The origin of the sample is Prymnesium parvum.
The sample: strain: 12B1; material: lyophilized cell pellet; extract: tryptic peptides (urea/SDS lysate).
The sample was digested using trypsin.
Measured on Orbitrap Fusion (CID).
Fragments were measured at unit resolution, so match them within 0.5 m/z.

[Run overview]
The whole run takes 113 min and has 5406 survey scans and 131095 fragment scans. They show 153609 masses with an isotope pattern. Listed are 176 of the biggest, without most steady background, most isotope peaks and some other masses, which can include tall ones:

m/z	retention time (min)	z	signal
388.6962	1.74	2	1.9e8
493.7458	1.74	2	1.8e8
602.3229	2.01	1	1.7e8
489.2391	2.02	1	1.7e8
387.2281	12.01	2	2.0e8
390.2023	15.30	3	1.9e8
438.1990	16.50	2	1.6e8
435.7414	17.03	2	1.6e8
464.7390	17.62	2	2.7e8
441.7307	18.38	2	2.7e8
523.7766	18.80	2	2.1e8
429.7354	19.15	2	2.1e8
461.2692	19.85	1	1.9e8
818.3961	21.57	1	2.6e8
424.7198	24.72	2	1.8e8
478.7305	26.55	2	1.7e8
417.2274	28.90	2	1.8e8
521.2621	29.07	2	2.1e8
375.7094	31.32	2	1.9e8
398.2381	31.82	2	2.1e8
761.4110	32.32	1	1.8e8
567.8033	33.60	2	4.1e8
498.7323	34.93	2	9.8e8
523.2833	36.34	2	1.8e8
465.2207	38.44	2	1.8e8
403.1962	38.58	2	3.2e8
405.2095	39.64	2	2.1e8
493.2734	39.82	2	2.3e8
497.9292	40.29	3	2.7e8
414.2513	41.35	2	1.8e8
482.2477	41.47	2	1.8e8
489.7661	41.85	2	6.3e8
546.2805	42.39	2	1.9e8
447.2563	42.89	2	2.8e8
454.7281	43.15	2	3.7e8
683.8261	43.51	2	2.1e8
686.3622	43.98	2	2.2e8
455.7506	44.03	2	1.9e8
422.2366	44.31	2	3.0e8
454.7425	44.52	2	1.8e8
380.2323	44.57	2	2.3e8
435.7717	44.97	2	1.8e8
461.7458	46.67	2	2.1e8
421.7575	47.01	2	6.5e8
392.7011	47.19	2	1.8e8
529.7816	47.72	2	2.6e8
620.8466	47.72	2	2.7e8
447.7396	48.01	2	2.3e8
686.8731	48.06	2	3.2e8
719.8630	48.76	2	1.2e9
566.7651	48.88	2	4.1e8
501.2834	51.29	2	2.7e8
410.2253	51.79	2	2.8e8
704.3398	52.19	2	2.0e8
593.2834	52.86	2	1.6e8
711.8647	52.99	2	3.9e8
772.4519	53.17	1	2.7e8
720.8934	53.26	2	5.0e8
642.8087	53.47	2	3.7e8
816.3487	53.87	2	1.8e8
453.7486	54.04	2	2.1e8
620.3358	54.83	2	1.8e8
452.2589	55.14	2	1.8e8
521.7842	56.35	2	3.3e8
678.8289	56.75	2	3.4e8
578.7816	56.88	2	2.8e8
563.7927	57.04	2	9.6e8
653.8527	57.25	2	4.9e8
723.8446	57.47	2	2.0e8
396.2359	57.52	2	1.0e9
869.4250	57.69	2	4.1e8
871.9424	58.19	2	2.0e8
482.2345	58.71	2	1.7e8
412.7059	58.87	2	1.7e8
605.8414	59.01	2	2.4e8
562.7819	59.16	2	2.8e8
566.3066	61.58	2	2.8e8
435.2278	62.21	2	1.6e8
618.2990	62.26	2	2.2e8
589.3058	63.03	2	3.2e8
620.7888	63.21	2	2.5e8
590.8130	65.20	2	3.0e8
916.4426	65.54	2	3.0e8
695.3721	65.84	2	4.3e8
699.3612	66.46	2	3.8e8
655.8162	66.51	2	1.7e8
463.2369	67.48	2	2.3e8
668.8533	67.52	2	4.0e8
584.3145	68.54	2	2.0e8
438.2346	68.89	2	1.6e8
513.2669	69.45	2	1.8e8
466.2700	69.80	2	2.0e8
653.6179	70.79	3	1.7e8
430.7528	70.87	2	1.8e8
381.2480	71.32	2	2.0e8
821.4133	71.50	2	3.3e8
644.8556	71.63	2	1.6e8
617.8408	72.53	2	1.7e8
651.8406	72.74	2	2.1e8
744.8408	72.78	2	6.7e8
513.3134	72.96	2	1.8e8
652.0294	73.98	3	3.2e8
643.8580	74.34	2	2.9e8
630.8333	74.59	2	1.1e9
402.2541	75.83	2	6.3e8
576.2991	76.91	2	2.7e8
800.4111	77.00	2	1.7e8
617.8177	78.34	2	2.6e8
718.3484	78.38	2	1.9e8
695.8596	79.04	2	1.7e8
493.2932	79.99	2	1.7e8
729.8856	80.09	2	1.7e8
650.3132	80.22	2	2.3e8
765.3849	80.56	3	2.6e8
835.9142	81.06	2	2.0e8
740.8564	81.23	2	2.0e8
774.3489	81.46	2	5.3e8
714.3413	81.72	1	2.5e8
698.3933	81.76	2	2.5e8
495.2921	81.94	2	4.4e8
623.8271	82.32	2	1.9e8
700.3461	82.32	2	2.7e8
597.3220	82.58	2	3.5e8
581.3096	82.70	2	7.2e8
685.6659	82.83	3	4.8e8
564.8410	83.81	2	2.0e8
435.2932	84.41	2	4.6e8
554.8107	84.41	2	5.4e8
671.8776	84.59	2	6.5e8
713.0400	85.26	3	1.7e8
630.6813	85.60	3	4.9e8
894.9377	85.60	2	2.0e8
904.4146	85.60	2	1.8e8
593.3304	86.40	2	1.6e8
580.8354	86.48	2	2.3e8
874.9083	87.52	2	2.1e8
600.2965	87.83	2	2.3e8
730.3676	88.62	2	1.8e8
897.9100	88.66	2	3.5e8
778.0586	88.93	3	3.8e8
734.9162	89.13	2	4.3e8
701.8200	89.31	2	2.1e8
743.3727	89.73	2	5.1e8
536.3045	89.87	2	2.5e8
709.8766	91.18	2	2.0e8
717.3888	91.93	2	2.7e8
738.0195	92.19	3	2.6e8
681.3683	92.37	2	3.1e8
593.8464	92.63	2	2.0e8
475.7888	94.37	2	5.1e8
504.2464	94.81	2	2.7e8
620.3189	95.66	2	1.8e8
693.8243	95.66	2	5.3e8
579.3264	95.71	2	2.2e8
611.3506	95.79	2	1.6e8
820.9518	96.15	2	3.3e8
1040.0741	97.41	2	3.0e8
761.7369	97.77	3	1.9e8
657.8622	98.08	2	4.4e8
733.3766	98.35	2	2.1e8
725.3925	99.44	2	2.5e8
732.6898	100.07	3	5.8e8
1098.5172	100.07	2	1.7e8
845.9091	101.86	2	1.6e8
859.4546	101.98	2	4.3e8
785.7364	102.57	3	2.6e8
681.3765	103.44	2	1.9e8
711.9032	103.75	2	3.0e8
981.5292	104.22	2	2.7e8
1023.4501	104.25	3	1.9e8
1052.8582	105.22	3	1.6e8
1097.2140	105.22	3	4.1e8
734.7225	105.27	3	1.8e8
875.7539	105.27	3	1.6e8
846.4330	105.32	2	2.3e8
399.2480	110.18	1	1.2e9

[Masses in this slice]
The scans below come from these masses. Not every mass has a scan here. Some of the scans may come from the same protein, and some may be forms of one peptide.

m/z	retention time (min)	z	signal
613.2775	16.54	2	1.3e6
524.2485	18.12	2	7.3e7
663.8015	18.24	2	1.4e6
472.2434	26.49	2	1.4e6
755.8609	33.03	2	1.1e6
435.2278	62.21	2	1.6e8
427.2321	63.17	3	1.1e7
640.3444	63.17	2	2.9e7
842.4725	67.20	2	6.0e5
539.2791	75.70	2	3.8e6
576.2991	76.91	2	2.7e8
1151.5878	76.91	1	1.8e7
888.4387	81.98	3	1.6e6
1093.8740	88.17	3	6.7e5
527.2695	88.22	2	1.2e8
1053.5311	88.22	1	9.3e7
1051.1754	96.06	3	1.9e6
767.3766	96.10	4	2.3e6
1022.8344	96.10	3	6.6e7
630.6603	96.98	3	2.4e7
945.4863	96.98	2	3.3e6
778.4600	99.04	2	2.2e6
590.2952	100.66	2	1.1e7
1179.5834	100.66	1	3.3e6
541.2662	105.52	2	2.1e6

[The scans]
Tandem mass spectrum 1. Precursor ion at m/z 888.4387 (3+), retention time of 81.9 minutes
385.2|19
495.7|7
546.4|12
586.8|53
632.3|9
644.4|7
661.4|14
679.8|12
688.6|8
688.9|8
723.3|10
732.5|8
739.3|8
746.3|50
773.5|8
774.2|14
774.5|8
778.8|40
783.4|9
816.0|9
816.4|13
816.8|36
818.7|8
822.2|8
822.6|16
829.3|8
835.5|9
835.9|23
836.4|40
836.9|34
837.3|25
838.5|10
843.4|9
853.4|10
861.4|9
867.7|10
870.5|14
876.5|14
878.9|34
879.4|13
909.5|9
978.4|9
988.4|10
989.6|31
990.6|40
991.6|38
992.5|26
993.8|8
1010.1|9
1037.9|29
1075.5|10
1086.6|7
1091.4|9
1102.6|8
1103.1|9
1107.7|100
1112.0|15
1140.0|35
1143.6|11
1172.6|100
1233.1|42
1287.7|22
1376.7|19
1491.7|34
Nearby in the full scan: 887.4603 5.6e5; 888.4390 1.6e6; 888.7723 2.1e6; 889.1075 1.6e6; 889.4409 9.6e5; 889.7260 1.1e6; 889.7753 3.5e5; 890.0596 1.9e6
Assigned peaks:
ion	m/z
b4+	385.2
y4+	546.4
y10++	586.8
y5+	661.4
y12++ or b14-H2O++	679.8
b14++	688.9
b7+	739.3
b15++	746.3
y6+	774.2
y14++	778.8
y23+++	822.6
b8+	836.4
y15++	843.4
y16++	878.9
b10+	978.4
y8+	988.4
y9+	1075.5
y20++	1091.4
b11+	1107.7
y21++	1140.0
y10+	1172.6
y23++	1233.1
y11+ or b13-H2O+	1287.7
b14+	1376.7
b15+	1491.7
Possible sequences:
1. VVGEPTRPAAEPTADPSVDIDELER	firm

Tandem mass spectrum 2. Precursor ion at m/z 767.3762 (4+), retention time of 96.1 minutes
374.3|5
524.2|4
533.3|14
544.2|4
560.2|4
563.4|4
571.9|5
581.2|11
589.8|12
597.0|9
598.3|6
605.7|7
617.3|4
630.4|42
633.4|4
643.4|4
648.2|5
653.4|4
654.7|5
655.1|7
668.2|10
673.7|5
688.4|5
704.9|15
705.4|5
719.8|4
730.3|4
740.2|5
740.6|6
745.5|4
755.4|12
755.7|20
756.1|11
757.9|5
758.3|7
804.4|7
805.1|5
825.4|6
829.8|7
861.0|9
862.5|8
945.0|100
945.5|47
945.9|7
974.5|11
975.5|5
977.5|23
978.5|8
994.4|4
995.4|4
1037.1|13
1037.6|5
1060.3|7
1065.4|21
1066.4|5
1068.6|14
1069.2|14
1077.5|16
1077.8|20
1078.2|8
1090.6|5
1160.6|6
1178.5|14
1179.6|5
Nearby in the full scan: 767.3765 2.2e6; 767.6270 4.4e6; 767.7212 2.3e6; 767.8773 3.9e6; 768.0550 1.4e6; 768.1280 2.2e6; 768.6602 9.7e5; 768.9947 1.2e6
Assigned peaks:
ion	m/z
b11++	533.3
b6+	581.2
y18+++	630.4
y19+++ or a7+	668.2
y13++	704.9
b15++	730.3
y15++	804.4
y16++	861.0
y18++ or b20++	945.0
b10-NH3+	977.5
b10-NH3+ iso1	978.5
b10+	994.4
y20++	1037.1
b11+	1065.4
b11+ iso1	1066.4
y21-H2O++	1077.5
b12+	1178.5
Possible sequences:
1. GTTTGYDQAVALPALQAGGDESLFAENNKK	good

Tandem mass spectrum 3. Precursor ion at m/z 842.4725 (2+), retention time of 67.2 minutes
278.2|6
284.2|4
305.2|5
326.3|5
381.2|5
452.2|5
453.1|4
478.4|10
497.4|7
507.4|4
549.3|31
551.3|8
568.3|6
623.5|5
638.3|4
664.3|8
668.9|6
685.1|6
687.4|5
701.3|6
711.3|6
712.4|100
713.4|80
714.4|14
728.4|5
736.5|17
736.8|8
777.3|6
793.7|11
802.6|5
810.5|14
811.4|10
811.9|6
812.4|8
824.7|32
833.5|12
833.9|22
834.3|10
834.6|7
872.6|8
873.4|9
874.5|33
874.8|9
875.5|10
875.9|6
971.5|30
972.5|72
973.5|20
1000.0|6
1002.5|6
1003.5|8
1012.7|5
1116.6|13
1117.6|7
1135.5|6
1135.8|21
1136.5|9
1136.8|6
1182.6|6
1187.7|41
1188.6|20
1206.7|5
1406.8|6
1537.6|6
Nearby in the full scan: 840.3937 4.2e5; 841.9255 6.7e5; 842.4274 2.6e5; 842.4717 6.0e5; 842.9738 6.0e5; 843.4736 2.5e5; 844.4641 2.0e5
Assigned peaks:
ion	m/z
y2+	278.2
b3+	284.2
b4-NH3+	381.2
y4+	478.4
b5+	497.4
y5+	549.3
b6-NH3+	551.3
b6+	568.3
y6+	664.3
y14++	736.5
b8+	810.5
precursor-H2O++	833.5
y8+	874.5
y10+	1116.6
b11+	1135.8
y11+	1187.7
y11+ iso1	1188.6
b12+	1206.7
b14+	1406.8
Possible sequences:
1. LVANVANKPIDASLMK	firm

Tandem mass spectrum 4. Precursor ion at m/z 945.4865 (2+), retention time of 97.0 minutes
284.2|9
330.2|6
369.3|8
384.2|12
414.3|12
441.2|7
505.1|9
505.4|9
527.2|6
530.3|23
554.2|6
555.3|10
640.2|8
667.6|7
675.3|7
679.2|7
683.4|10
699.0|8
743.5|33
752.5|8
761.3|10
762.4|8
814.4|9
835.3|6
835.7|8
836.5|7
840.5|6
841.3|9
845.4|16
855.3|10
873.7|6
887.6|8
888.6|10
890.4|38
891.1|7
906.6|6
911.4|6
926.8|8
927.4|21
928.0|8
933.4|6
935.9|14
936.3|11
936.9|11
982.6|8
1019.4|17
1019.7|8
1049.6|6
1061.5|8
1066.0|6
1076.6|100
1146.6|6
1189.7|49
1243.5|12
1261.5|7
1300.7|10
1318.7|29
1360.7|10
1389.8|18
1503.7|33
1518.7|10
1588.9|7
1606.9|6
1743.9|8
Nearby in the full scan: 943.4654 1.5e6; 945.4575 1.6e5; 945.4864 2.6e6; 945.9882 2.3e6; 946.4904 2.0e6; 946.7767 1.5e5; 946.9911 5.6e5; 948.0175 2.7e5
Assigned peaks:
ion	m/z
y2+	284.2
b4-H2O+	369.3
y4+	530.3
b6-H2O+	554.2
b6-NH3+	555.3
b7-H2O+	683.4
y7+	743.5
y14++	752.5
b8+	814.4
y16++	845.4
y8+	890.4
precursor-H2O++	936.3
b10-H2O+	982.6
y9+	1019.4
y10+	1076.6
y11+	1189.7
b13+	1261.5
y12-H2O+	1300.7
y12+	1318.7
b14+	1360.7
y13+	1389.8
y14+	1503.7
b16-H2O+	1588.9
b16+	1606.9
b17+	1743.9
Possible sequences:
1. VTSVNAELGEFGGVFVHK	firm

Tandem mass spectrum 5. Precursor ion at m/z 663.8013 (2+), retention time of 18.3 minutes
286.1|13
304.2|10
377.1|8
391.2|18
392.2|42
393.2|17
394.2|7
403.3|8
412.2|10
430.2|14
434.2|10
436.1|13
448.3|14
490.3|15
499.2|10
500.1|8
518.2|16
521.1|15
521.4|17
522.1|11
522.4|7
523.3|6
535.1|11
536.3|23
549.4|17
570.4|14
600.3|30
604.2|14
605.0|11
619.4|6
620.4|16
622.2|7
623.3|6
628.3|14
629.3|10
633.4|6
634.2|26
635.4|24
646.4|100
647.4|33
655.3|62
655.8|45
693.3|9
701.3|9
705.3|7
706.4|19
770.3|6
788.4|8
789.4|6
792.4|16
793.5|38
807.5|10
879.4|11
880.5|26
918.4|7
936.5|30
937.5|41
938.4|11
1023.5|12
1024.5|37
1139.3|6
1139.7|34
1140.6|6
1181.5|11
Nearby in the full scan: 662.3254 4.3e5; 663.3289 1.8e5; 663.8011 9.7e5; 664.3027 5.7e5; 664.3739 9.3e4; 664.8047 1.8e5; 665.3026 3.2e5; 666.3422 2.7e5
Assigned peaks:
ion	m/z
b3-H2O+	286.1
b3+	304.2
b4+	391.2
y4+	392.2
b5-H2O+	430.2
b5+	448.3
y5+	521.4
b6+	535.1
b7-H2O+	604.2
b7+	622.2
y6+	634.2
precursor-H2O++	655.3
b8+	693.3
y7+	705.3
b9-H2O+	788.4
y8+	792.4
y9+	879.4
y10-H2O+	918.4
y10+	936.5
y11+	1023.5
Possible sequences:
1. TSDSGSSAIESGTK	firm

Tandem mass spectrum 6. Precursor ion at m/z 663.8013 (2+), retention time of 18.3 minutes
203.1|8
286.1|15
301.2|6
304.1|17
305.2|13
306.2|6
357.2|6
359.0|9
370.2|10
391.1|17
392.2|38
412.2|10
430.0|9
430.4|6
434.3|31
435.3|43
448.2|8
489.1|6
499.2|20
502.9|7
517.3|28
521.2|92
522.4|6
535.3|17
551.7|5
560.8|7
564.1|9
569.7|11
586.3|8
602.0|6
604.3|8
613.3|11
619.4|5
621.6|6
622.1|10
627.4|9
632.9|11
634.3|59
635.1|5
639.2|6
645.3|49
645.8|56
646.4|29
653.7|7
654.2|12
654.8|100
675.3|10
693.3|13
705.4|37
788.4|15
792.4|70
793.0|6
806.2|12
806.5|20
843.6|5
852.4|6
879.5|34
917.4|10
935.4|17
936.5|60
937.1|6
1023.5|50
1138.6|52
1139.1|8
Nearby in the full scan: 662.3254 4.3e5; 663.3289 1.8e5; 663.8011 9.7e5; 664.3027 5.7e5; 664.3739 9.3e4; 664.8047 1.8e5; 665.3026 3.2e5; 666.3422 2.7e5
The same precursor as scan 5 and at about the same time. Shared peaks include that scan's y4+, y5+, y6+, y7+, y8+, y9+, y10+ and y11+.
Assigned peaks:
ion	m/z
b3-H2O+	286.1
b3+	304.1
y3+	305.2
b4+	391.1
y4+	392.2
b5+	448.2
b6-H2O+	517.3
y5+	521.2
y5+ iso1	522.4
b6+	535.3
y12-H2O++	560.8
y12++	569.7
b7-H2O+	604.3
y13++	613.3
y6+	634.3
precursor-H2O++	654.8
b8-H2O+	675.3
b8+	693.3
y7+	705.4
b9-H2O+	788.4
y8+	792.4
b9+	806.5
y9+	879.5
b10-H2O+	917.4
b10+	935.4
y10+	936.5
y11+	1023.5
y12+	1138.6
Possible sequences:
1. TSDSGSSAIESGTK	firm

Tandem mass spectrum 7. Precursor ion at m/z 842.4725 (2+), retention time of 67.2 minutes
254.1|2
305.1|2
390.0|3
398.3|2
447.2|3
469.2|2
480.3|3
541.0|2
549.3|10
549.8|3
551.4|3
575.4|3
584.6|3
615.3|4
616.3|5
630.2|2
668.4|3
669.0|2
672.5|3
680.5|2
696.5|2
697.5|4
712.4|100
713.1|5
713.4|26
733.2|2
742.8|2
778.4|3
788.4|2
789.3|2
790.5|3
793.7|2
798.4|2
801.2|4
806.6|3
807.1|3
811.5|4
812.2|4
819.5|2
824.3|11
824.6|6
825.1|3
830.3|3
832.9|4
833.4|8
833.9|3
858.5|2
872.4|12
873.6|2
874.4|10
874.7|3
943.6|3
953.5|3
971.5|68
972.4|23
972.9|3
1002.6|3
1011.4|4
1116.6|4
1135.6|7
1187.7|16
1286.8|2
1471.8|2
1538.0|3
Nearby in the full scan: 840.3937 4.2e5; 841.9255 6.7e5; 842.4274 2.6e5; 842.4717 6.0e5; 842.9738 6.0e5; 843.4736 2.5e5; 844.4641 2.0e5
Same precursor as scan 3 and at about the same time. The peaks in common include that scan's b11+, y5+, y8+, y10+ and y11+.
Assigned peaks:
ion	m/z
b4+	398.3
a5+	469.2
b5-NH3+	480.3
y5+	549.3
b6-NH3+	551.4
y8+	874.4
y10+	1116.6
b11+	1135.6
y11+	1187.7
y12+	1286.8
y14+	1471.8
b15+	1538.0
Possible sequences:
1. LVANVANKPIDASLMK	good

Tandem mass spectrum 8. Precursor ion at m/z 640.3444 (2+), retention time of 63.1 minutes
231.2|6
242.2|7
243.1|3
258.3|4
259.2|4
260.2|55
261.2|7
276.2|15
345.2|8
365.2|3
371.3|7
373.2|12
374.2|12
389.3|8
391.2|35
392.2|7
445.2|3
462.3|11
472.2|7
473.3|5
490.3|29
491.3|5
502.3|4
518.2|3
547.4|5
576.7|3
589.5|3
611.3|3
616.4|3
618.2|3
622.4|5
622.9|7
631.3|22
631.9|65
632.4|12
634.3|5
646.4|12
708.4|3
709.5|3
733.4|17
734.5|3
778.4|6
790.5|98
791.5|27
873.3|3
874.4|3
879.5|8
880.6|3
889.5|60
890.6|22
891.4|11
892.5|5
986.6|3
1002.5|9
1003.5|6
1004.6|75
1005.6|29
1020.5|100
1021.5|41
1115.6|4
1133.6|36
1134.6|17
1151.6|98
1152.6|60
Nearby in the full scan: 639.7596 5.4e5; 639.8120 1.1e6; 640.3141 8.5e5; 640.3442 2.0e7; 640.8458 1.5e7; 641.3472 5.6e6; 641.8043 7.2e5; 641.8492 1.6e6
Assigned peaks:
ion	m/z
y2-H2O+	242.2
b2-H2O+	258.3
y2+	260.2
b2+	276.2
y3-H2O+	371.3
b3-H2O+	373.2
b3-NH3+	374.2
y3+	389.3
b3+	391.2
b3+ iso1	392.2
y9++	445.2
a4+	462.3
b4-H2O+	472.2
b4+	490.3
b4+ iso1	491.3
y4+	502.3
b5+	547.4
y5+	589.5
b6-H2O+	616.4
precursor-H2O++	631.3
b6+	634.3
y6+	646.4
y7+	733.4
y7+ iso1	734.5
b8+	778.4
y8+	790.5
y8+ iso1	791.5
y9+	889.5
y9+ iso1	890.6
y10-H2O+	986.6
b10-H2O+	1002.5
y10+	1004.6
y10+ iso1	1005.6
b10+	1020.5
b10+ iso1	1021.5
b11-H2O+	1115.6
b11+	1133.6
y11+	1151.6
y11+ iso1	1152.6
Possible sequences:
1. KFDVGSGSIELK	firm

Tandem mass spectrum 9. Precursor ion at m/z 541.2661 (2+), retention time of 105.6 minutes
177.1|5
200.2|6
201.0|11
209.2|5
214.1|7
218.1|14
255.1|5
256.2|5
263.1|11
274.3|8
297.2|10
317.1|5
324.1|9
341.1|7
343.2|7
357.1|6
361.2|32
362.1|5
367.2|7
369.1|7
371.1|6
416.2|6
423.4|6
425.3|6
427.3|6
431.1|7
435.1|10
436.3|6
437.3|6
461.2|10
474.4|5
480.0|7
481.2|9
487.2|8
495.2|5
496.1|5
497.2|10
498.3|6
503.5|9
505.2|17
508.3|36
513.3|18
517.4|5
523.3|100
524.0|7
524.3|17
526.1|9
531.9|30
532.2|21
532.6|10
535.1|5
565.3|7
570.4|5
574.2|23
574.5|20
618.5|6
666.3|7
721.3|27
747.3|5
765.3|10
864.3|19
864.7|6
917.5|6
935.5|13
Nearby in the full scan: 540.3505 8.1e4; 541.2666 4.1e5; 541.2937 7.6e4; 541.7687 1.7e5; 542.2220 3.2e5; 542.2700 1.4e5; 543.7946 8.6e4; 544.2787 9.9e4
Assigned peaks:
ion	m/z
y2-NH3+	201.0
b2+	214.1
y2+	218.1
y3+	317.1
b3-H2O+	343.2
b3+	361.2
b3+ iso1	362.1
y4+	416.2
b4+	508.3
y5+	517.4
precursor-H2O++	532.2
b5+	565.3
y6+	574.2
b6+	666.3
y7+	721.3
b7-H2O+	747.3
b7+	765.3
b8+	864.3
b9-H2O+	917.5
b9+	935.5
Possible sequences:
1. [Formyl]-GQFFGTVVAQ	good

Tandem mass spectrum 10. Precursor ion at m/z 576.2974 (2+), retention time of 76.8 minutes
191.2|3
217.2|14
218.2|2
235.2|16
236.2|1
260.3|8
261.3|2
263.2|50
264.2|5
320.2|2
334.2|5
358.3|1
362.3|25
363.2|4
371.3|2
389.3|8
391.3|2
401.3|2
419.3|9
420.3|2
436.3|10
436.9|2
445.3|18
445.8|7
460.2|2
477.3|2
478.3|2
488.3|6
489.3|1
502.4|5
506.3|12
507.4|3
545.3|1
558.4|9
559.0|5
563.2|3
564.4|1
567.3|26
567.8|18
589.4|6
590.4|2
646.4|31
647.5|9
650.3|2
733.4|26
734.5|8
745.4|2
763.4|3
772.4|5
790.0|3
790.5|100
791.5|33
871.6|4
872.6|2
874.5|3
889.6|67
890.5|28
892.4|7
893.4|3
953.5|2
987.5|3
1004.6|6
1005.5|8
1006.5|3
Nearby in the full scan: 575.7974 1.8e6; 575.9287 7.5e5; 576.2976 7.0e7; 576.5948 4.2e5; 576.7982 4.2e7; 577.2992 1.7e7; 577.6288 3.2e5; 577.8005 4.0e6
Compared with scan 8, the neutral mass is about 128.09 Da lighter. The peaks in common include scan 8's y4+, y5+, y6+, y7+, y8+, y9+, y9++ and y10+. Moved by the same mass: that scan's b3+ to 263.2 (b2+ here), b4+ to 362.3 (b3+ here), b5+ to 419.3 (b4+ here), b6+ to 506.3 (b5+ here), b10+ to 892.4 (b9+ here).
Assigned peaks:
ion	m/z
a2+	235.2
y2+	260.3
b2+	263.2
a3+	334.2
b3+	362.3
b3+ iso1	363.2
y3-H2O+	371.3
y3+	389.3
a4+	391.3
b4-H2O+	401.3
b4+	419.3
b4+ iso1	420.3
y9-H2O++	436.3
y9++	445.3
b5-H2O+	488.3
b5-H2O+ iso1	489.3
y4+	502.4
b5+	506.3
b5+ iso1	507.4
b6-H2O+	545.3
b6+	563.2
precursor-H2O++	567.3
y5+	589.4
y5+ iso1	590.4
y6+	646.4
y6+ iso1	647.5
y7+	733.4
y7+ iso1	734.5
b8-H2O+	745.4
b8+	763.4
y8-H2O+	772.4
y8+	790.5
y8+ iso1	791.5
y9-H2O+	871.6
b9-H2O+	874.5
y9+	889.6
y9+ iso1	890.5
b9+	892.4
b9+ iso1	893.4
y10+	1004.6
b10+	1005.5
b10+ iso1	1006.5
Possible sequences:
1. FDVGSGSIELK	firm

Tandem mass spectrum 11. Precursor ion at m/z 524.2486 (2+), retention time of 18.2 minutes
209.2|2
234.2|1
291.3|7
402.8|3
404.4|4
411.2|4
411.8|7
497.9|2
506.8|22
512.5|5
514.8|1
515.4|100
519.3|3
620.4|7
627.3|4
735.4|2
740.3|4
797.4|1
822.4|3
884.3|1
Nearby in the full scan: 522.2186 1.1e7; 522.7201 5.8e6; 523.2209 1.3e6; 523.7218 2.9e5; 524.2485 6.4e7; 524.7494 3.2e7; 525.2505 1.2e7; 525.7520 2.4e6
Assigned peaks:
ion	m/z
b2-NH3+	209.2
y2+	234.2
y3+	291.3
y8-H2O++	402.8
y4+	404.4
b4-NH3+	411.2
y8++	411.8
precursor-H2O++	515.4
y5+	519.3
y6+	620.4
b6-NH3+	627.3
y7+	735.4
b7-NH3+	740.3
b8-NH3+	797.4
y8+	822.4
Possible sequences:
1. QPSDTDLGSK	firm

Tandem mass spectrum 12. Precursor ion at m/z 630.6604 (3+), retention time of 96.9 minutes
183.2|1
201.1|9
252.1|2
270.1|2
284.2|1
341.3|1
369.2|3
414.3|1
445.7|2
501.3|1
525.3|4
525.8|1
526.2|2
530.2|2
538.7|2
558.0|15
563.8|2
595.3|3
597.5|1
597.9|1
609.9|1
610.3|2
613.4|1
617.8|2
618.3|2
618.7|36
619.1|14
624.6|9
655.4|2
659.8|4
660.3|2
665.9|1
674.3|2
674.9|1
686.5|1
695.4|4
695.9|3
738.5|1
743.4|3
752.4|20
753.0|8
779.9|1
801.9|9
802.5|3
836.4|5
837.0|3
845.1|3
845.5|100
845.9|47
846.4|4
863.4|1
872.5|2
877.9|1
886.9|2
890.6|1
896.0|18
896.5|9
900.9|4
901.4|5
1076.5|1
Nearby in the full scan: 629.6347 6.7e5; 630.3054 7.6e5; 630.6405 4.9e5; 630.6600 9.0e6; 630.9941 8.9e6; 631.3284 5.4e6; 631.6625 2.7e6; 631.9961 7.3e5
Same neutral mass as scan 4, at another charge and at about the same time. Recurring here: scan 4's y7+, y14++ and y16++.
Assigned peaks:
ion	m/z
b2+	201.1
b3-H2O+	270.1
b4-H2O+	369.2
y10++	538.7
y16-H2O+++	558.0
y11++	595.3
precursor-H2O+++	624.6
y12++	659.8
y13++	695.4
y7+	743.4
y14++	752.4
y15++	801.9
y16-H2O++	836.4
y16++	845.5
y17++	896.0
Possible sequences:
1. VTSVNAELGEFGGVFVHK	firm

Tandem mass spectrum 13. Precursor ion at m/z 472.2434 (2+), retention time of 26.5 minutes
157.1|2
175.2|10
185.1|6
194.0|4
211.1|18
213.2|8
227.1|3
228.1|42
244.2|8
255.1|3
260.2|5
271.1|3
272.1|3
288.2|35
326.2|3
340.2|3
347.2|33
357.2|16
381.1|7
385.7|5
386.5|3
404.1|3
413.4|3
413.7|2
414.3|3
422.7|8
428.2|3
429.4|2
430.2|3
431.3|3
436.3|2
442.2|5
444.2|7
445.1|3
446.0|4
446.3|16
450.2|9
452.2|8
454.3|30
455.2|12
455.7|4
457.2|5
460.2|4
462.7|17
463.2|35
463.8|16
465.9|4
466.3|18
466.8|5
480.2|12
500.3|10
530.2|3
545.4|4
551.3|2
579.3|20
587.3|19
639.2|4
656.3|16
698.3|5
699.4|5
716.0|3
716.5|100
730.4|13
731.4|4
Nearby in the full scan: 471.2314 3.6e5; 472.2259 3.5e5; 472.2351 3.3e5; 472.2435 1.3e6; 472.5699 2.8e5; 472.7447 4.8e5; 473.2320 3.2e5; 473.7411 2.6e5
Assigned peaks:
ion	m/z
y1-H2O+	157.1
y1+	175.2
b2-NH3+	211.1
b2+	228.1
y2+	288.2
b3-NH3+	340.2
b3+	357.2
y7++	422.7
b4+	444.2
b4+ iso1	445.1
precursor-H2O++	463.2
y4+	500.3
y5+	587.3
b6-NH3+	639.2
b6+	656.3
y6-H2O+	698.3
y6+	716.5
Possible sequences:
1. VQESPDLR	firm

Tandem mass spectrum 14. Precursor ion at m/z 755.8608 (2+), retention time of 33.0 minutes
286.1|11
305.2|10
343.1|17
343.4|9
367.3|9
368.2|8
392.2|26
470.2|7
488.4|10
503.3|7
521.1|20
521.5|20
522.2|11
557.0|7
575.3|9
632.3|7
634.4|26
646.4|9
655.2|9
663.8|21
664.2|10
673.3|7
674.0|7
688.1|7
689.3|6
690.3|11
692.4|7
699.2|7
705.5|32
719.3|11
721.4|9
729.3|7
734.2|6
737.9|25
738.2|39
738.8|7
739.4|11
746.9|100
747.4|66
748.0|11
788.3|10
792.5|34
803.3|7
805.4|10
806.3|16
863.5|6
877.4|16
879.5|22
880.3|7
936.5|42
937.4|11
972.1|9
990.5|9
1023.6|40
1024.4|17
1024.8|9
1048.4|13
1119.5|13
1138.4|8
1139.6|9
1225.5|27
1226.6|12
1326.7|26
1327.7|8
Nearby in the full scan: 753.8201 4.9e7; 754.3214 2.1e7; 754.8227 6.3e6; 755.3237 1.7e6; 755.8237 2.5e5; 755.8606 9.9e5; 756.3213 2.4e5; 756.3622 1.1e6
Against scan 5, this peptide measures about 184.12 Da heavier. The peaks in common include that scan's y4+, y5+, y6+, y7+, y8+, y9+, y10+ and y11+. Shifted by that mass: that scan's b3+ to 488.4 (b5+ here), b4+ to 575.3 (b6+ here), b5+ to 632.3 (b7+ here), b6+ to 719.3 (b8+ here), b7+ to 806.3 (b9+ here).
Assigned peaks:
ion	m/z
b3+	286.1
y3+	305.2
y4+	392.2
b5-H2O+	470.2
b5+	488.4
y5+	521.5
b6+	575.3
b7+	632.3
y6+	634.4
y14++	663.8
y15++	699.2
y7+	705.5
b8+	719.3
precursor-H2O++	746.9
b9-H2O+	788.3
y8+	792.5
b9+	806.3
b10+	877.4
y9+	879.5
y9+ iso1	880.3
y10+	936.5
y10+ iso1	937.4
b11+	990.5
y11+	1023.6
y11+ iso1	1024.4
b12+	1119.5
y12+	1138.4
y13+	1225.5
y13+ iso1	1226.6
y14+	1326.7
y14+ iso1	1327.7
Possible sequences:
1. IATSDSGSSAIESGTK	firm

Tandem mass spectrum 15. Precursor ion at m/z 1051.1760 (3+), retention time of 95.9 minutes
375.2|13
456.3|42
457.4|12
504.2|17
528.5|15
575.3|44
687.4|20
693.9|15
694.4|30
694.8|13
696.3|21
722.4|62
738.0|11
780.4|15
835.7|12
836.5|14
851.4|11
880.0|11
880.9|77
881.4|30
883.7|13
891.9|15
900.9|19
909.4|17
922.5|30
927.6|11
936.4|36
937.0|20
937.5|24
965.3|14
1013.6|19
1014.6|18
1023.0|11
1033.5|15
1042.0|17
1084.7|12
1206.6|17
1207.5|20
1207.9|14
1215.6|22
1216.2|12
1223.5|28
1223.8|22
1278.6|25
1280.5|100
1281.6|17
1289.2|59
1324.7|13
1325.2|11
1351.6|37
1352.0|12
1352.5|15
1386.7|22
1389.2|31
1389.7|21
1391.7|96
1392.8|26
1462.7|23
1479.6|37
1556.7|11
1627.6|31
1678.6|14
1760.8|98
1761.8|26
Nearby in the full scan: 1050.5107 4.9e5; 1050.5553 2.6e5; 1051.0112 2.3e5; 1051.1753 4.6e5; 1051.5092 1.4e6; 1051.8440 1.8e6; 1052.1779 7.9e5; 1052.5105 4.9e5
Assigned peaks:
ion	m/z
y3+	375.2
y4+	504.2
y5+	575.3
b14++	696.3
y6+	722.4
b16++	780.4
y17++	880.9
b18++	900.9
b9+	909.4
y8+	922.5
b19-H2O++	927.6
b19++	936.4
b20++	965.3
y20-H2O++	1013.6
y20++	1023.0
y9-H2O+	1033.5
b22-H2O++	1042.0
b25-H2O++ or y11-NH3+	1206.6
b25++	1215.6
y11+	1223.5
b13+	1278.6
y12+	1280.5
y12+ iso1	1281.6
b26++	1289.2
b27++	1324.7
y13+	1351.6
b28++	1389.2
b14+	1391.7
b14+ iso1	1392.8
y14-NH3+	1462.7
y14+	1479.6
y17+	1760.8
y17+ iso1	1761.8
Possible sequences:
1. GRGTTTGYDQAVALPALQAGGDESLFAENNK	firm

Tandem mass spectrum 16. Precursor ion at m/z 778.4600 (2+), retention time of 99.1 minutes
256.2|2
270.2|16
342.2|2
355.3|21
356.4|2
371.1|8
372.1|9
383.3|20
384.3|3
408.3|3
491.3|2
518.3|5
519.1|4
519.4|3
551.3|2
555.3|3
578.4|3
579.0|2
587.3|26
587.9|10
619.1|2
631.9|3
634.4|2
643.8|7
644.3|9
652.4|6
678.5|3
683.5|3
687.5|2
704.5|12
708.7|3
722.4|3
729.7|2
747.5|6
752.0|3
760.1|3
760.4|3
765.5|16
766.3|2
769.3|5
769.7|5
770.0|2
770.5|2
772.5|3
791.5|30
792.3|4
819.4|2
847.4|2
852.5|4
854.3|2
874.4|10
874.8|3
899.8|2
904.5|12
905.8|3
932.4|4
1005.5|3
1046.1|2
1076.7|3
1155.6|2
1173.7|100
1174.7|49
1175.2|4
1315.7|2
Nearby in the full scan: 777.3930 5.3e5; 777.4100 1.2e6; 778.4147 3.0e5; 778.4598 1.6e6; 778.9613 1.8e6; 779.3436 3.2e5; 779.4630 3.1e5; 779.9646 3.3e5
Assigned peaks:
ion	m/z
b3+	270.2
a4+	355.3
b4+	383.3
b4+ iso1	384.3
b6+	551.3
y11++	587.3
b7-H2O+	634.4
y12++	644.3
b7+	652.4
y6-NH3+	687.5
y6+	704.5
b8-H2O+	747.5
b8+	765.5
y7+	791.5
y7+ iso1	792.3
b9+	852.5
y8+	904.5
y10+	1076.7
y11-H2O+	1155.6
y11+	1173.7
y11+ iso1	1174.7
Possible sequences:
1. LGVIPATISPYVVAR	firm

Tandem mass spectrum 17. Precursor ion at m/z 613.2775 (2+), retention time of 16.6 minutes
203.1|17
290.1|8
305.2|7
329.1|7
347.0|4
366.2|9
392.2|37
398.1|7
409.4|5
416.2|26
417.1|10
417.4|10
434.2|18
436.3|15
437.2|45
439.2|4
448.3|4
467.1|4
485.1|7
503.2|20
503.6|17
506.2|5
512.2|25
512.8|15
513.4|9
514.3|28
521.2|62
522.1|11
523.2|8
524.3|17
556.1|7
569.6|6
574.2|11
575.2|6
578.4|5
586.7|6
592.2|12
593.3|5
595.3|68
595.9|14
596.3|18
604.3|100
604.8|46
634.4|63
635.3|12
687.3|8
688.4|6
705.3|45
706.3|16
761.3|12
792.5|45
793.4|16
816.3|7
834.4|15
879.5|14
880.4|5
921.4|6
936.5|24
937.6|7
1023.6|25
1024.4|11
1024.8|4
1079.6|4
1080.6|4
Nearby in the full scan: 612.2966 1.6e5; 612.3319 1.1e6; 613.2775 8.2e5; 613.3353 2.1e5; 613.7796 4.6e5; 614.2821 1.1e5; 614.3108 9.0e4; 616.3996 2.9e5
Compared with scan 5, this peptide measures about 101.05 Da lighter. Shared peaks include scan 5's y4+, y6+, y8+, y9+, y10+ and y11+. Shifted by that mass: scan 5's b3+ to 203.1 (b2+ here), b4+ to 290.1 (b3+ here), b5+ to 347.0 (b4+ here), b6+ to 434.2 (b5+ here), b8+ to 592.2 (b7+ here).
Assigned peaks:
ion	m/z
b2+	203.1
b3+	290.1
y3+	305.2
b4-H2O+	329.1
b4+	347.0
y4+	392.2
b5-H2O+	416.2
b5-H2O+ iso1	417.1
b5+	434.2
y11++	512.2
b6+ or y5+	521.2
b7-H2O+	574.2
b7+	592.2
b7+ iso1	593.3
precursor-H2O++	604.3
y6+	634.4
y6+ iso1	635.3
b8-H2O+	687.3
y7+ or b8+	705.3
y8+	792.5
y8+ iso1	793.4
b9-H2O+	816.3
b9+	834.4
y9+	879.5
y9+ iso1	880.4
b10+	921.4
y10+	936.5
y10+ iso1	937.6
y11+	1023.6
y11+ iso1	1024.4
b12+	1079.6
Possible sequences:
1. SDSGSSAIESGTK	firm

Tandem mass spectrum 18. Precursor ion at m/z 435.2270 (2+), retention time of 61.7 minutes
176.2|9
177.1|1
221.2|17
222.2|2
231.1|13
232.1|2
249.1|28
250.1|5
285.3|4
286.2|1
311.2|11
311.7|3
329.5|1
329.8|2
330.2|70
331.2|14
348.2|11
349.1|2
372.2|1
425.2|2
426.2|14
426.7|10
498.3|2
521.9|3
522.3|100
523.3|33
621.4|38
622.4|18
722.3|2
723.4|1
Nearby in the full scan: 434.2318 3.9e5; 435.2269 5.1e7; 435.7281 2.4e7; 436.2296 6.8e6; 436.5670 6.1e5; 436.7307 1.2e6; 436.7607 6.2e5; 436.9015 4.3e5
Assigned peaks:
ion	m/z
a2+	221.2
b2-H2O+	231.1
b2+	249.1
y5++	311.2
b3-H2O+	330.2
b3+	348.2
y3+	425.2
precursor-H2O++	426.2
y4+	522.3
y4+ iso1	523.3
y5+	621.4
y5+ iso1	622.4
Possible sequences:
1. FTVPSYR	firm

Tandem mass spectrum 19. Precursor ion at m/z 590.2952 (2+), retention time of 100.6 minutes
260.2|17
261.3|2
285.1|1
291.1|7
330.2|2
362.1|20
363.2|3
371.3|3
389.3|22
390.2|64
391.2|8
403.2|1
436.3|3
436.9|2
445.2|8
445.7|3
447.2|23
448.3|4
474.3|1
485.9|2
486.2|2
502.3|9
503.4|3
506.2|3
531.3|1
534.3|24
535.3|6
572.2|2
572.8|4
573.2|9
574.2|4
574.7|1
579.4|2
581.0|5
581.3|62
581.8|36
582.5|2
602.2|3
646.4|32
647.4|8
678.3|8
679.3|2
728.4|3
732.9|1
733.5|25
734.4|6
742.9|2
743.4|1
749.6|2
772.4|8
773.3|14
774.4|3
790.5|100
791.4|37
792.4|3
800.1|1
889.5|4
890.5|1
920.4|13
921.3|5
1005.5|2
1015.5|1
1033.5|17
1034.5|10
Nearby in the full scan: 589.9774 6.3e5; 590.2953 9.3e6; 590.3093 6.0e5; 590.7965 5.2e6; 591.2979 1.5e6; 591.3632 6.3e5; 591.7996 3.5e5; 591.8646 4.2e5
Compared with scan 10, this peptide measures about 28.00 Da heavier. Recurring here: scan 10's y2+, y3+, y4+, y6+, y7+, y8+, y9+ and y9++. Shifted by that mass: that scan's b2+ to 291.1, b3+ to 390.2, b4+ to 447.2, b5+ to 534.3, b9+ to 920.4.
Assigned peaks:
ion	m/z
y2+	260.2
b2+	291.1
a3+	362.1
y3-H2O+	371.3
y3+	389.3
b3+	390.2
b3+ iso1	391.2
y9-H2O++	436.3
y9++	445.2
b4+	447.2
b4+ iso1	448.3
y4+	502.3
y4+ iso1	503.4
a5+	506.2
b5+	534.3
b5+ iso1	535.3
b6-H2O+	573.2
b6-H2O+ iso1	574.2
precursor-H2O++	581.3
y6+	646.4
y6+ iso1	647.4
b7+	678.3
b7+ iso1	679.3
y7+	733.5
y7+ iso1	734.4
y8-H2O+	772.4
b8-H2O+	773.3
b8-H2O+ iso1	774.4
y8+	790.5
y9+	889.5
y9+ iso1	890.5
b9+	920.4
b9+ iso1	921.3
a10+	1005.5
b10+	1033.5
b10+ iso1	1034.5
Possible sequences:
1. [Formyl]-FDVGSGSIELK	good

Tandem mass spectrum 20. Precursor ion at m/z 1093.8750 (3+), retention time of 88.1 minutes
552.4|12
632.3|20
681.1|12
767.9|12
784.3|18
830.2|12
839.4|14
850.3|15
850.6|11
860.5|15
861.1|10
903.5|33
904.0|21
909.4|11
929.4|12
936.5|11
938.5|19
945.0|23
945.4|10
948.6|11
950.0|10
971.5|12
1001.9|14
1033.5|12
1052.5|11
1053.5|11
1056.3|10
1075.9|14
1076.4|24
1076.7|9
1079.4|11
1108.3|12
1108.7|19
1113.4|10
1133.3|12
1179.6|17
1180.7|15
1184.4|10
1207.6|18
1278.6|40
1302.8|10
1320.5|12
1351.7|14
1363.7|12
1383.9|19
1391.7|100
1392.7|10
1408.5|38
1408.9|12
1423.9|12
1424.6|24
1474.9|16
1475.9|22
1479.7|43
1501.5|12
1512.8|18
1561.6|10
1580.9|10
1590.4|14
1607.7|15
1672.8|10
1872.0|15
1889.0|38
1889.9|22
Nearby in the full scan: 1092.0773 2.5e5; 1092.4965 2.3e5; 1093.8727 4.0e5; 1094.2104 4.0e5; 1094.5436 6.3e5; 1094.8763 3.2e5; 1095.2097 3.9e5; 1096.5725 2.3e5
Against scan 15, this peptide measures about 128.10 Da heavier. Shared peaks include that scan's b9+, b13+ and b14+. Moved by the same mass: that scan's y4+ to 632.3 (y5+ here), y6+ to 850.6 (y7+ here), y11+ to 1351.7 (y12+ here), y12+ to 1408.5 (y13+ here), y13+ to 1479.7 (y14+ here).
Assigned peaks:
ion	m/z
y5+	632.3
y7+	850.6
y16++	861.1
b9+	909.4
y18++	945.0
y19++	1001.9
y9-NH3+	1033.5
y10+	1179.6
y10+ iso1	1180.7
b12+	1207.6
b13+	1278.6
y12+	1351.7
a14+	1363.7
b14+	1391.7
b14+ iso1	1392.7
y13+	1408.5
y14+	1479.7
y15+	1607.7
b17+	1672.8
b19+	1872.0
y18+	1889.0
y18+ iso1	1889.9
Possible sequences:
1. GRGTTTGYDQAVALPALQAGGDESLFAENNKK	good

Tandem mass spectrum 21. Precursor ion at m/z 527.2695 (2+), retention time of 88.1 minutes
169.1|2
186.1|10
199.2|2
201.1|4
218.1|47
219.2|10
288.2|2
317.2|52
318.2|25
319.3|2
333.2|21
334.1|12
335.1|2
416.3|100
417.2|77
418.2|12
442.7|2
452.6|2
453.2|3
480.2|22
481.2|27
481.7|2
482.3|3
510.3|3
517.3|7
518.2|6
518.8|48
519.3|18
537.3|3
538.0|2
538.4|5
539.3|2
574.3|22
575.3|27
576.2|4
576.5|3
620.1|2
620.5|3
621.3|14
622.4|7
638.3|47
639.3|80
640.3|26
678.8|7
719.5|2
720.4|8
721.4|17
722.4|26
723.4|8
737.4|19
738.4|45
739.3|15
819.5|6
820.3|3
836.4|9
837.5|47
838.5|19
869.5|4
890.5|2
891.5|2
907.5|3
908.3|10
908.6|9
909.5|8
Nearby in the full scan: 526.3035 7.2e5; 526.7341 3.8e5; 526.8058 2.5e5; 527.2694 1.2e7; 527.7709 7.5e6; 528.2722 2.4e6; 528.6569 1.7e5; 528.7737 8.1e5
Against scan 9, the neutral mass is about 27.99 Da lighter. Shared peaks include scan 9's y2+, y3+, y4+, y5+, y6+ and y7+. Shifted by that mass: that scan's b2+ to 186.1, b3+ to 333.2, b4+ to 480.2, b5+ to 537.3, b6+ to 638.3.
Assigned peaks:
ion	m/z
b2-NH3+	169.1
b2+	186.1
y2-NH3+	201.1
y2+	218.1
y3+	317.2
b3+	333.2
y4+	416.3
b4+	480.2
y5+	517.3
precursor-H2O++	518.8
b5+	537.3
y6+	574.3
b6-NH3+	621.3
b6-NH3+ iso1	622.4
b6+	638.3
b7-H2O+	719.5
b7-NH3+	720.4
y7+	721.4
b7+	737.4
b8-NH3+	819.5
b8+	836.4
b9-NH3+	890.5
b9+	907.5
Possible sequences:
1. GQFFGTVVAQ	firm

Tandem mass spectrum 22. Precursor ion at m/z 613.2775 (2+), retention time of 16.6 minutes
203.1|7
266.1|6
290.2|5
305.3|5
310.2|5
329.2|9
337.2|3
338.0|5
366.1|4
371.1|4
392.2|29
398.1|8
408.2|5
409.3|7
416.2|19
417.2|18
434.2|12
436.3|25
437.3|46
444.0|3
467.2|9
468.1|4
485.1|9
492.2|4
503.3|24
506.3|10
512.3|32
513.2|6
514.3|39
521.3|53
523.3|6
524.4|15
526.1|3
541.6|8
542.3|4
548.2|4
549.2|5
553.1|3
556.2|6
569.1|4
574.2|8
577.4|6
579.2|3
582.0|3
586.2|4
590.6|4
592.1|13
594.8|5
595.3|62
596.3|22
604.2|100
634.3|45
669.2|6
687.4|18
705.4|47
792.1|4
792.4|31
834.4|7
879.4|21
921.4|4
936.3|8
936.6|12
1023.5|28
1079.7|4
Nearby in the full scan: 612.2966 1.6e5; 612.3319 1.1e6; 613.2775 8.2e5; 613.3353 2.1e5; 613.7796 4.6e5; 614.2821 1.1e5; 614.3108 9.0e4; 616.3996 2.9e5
Same precursor as scan 17 and at about the same time. Recurring here: that scan's y3+, y4+, y6+, y8+, y9+, y10+, y11+ and y11++.
Assigned peaks:
ion	m/z
b2+	203.1
b3+	290.2
y3+	305.3
b4-H2O+	329.2
y4+	392.2
b5-H2O+	416.2
b5+	434.2
y5-H2O+ or y11-H2O++	503.3
y11++	512.3
y5+	521.3
b7-H2O+	574.2
b7+	592.1
precursor-H2O++	604.2
y6+	634.3
y7-H2O+ or b8-H2O+	687.4
y7+	705.4
y8+	792.4
b9+	834.4
y9+	879.4
b10+	921.4
y10+	936.6
y11+	1023.5
Possible sequences:
1. SDSGSSAIESGTK	firm

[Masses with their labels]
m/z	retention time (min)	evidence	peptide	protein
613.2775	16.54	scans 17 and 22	SDSGSSAIESGTK	Uncharacterized protein (A0AB34JM48)
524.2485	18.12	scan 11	QPSDTDLGSK	Uncharacterized protein (A0AB34JM48)
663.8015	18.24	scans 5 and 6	TSDSGSSAIESGTK	Uncharacterized protein (A0AB34JM48)
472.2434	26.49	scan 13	VQESPDLR	3-hydroxyisobutyryl-coenzyme A hydrolase (A0AB34IGK3)
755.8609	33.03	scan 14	IATSDSGSSAIESGTK	Uncharacterized protein (A0AB34JM48)
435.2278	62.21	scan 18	FTVPSYR	Uncharacterized protein (A0AB34JM48)
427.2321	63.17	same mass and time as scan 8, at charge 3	KFDVGSGSIELK	Uncharacterized protein (A0AB34JM48)
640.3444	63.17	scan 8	KFDVGSGSIELK	Uncharacterized protein (A0AB34JM48)
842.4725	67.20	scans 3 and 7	LVANVANKPIDASLMK	3-hydroxyisobutyryl-coenzyme A hydrolase (A0AB34IGK3)
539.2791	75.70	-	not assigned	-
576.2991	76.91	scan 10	FDVGSGSIELK	Uncharacterized protein (A0AB34JM48)
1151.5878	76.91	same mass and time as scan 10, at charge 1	FDVGSGSIELK	Uncharacterized protein (A0AB34JM48)
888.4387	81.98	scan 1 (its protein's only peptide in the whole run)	VVGEPTRPAAEPTADPSVDIDELER	Phospholipid/glycerol acyltransferase domain-containing protein (A0AB34IWI8) (rests on one peptide)
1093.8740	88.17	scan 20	GRGTTTGYDQAVALPALQAGGDESLFAENNKK	Uncharacterized protein (A0AB34JM48)
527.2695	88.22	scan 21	GQFFGTVVAQ	Uncharacterized protein (A0AB34JM48)
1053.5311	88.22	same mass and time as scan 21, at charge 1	GQFFGTVVAQ	Uncharacterized protein (A0AB34JM48)
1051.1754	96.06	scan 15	GRGTTTGYDQAVALPALQAGGDESLFAENNK	Uncharacterized protein (A0AB34JM48)
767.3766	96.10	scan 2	GTTTGYDQAVALPALQAGGDESLFAENNKK	Uncharacterized protein (A0AB34JM48)
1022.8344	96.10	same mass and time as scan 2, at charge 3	GTTTGYDQAVALPALQAGGDESLFAENNKK	Uncharacterized protein (A0AB34JM48)
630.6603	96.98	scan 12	VTSVNAELGEFGGVFVHK	Uncharacterized protein (A0AB34JM48)
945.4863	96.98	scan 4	VTSVNAELGEFGGVFVHK	Uncharacterized protein (A0AB34JM48)
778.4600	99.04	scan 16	LGVIPATISPYVVAR	3-hydroxyisobutyryl-coenzyme A hydrolase (A0AB34IGK3)
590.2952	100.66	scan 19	[Formyl]-FDVGSGSIELK	Uncharacterized protein (A0AB34JM48)
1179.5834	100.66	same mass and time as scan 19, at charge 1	[Formyl]-FDVGSGSIELK	Uncharacterized protein (A0AB34JM48)
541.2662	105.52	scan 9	[Formyl]-GQFFGTVVAQ	Uncharacterized protein (A0AB34JM48)

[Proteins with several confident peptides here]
- Scans 2, 4, 5, 6, 8, 9, 10, 11, 12, 14, 15, 17, 18, 19, 20, 21 and 22: 12 peptides of Uncharacterized protein (AB1Y20_017967, A0AB34JM48). These scans cover residues 189-204, 209-215, 224-294 and 303-312 of its 312 residues.
- Scans 3, 7, 13 and 16: 3 peptides of 3-hydroxyisobutyryl-coenzyme A hydrolase (AB1Y20_014266, A0AB34IGK3). These scans cover residues 241-248, 402-416 and 478-493 of its 533 residues.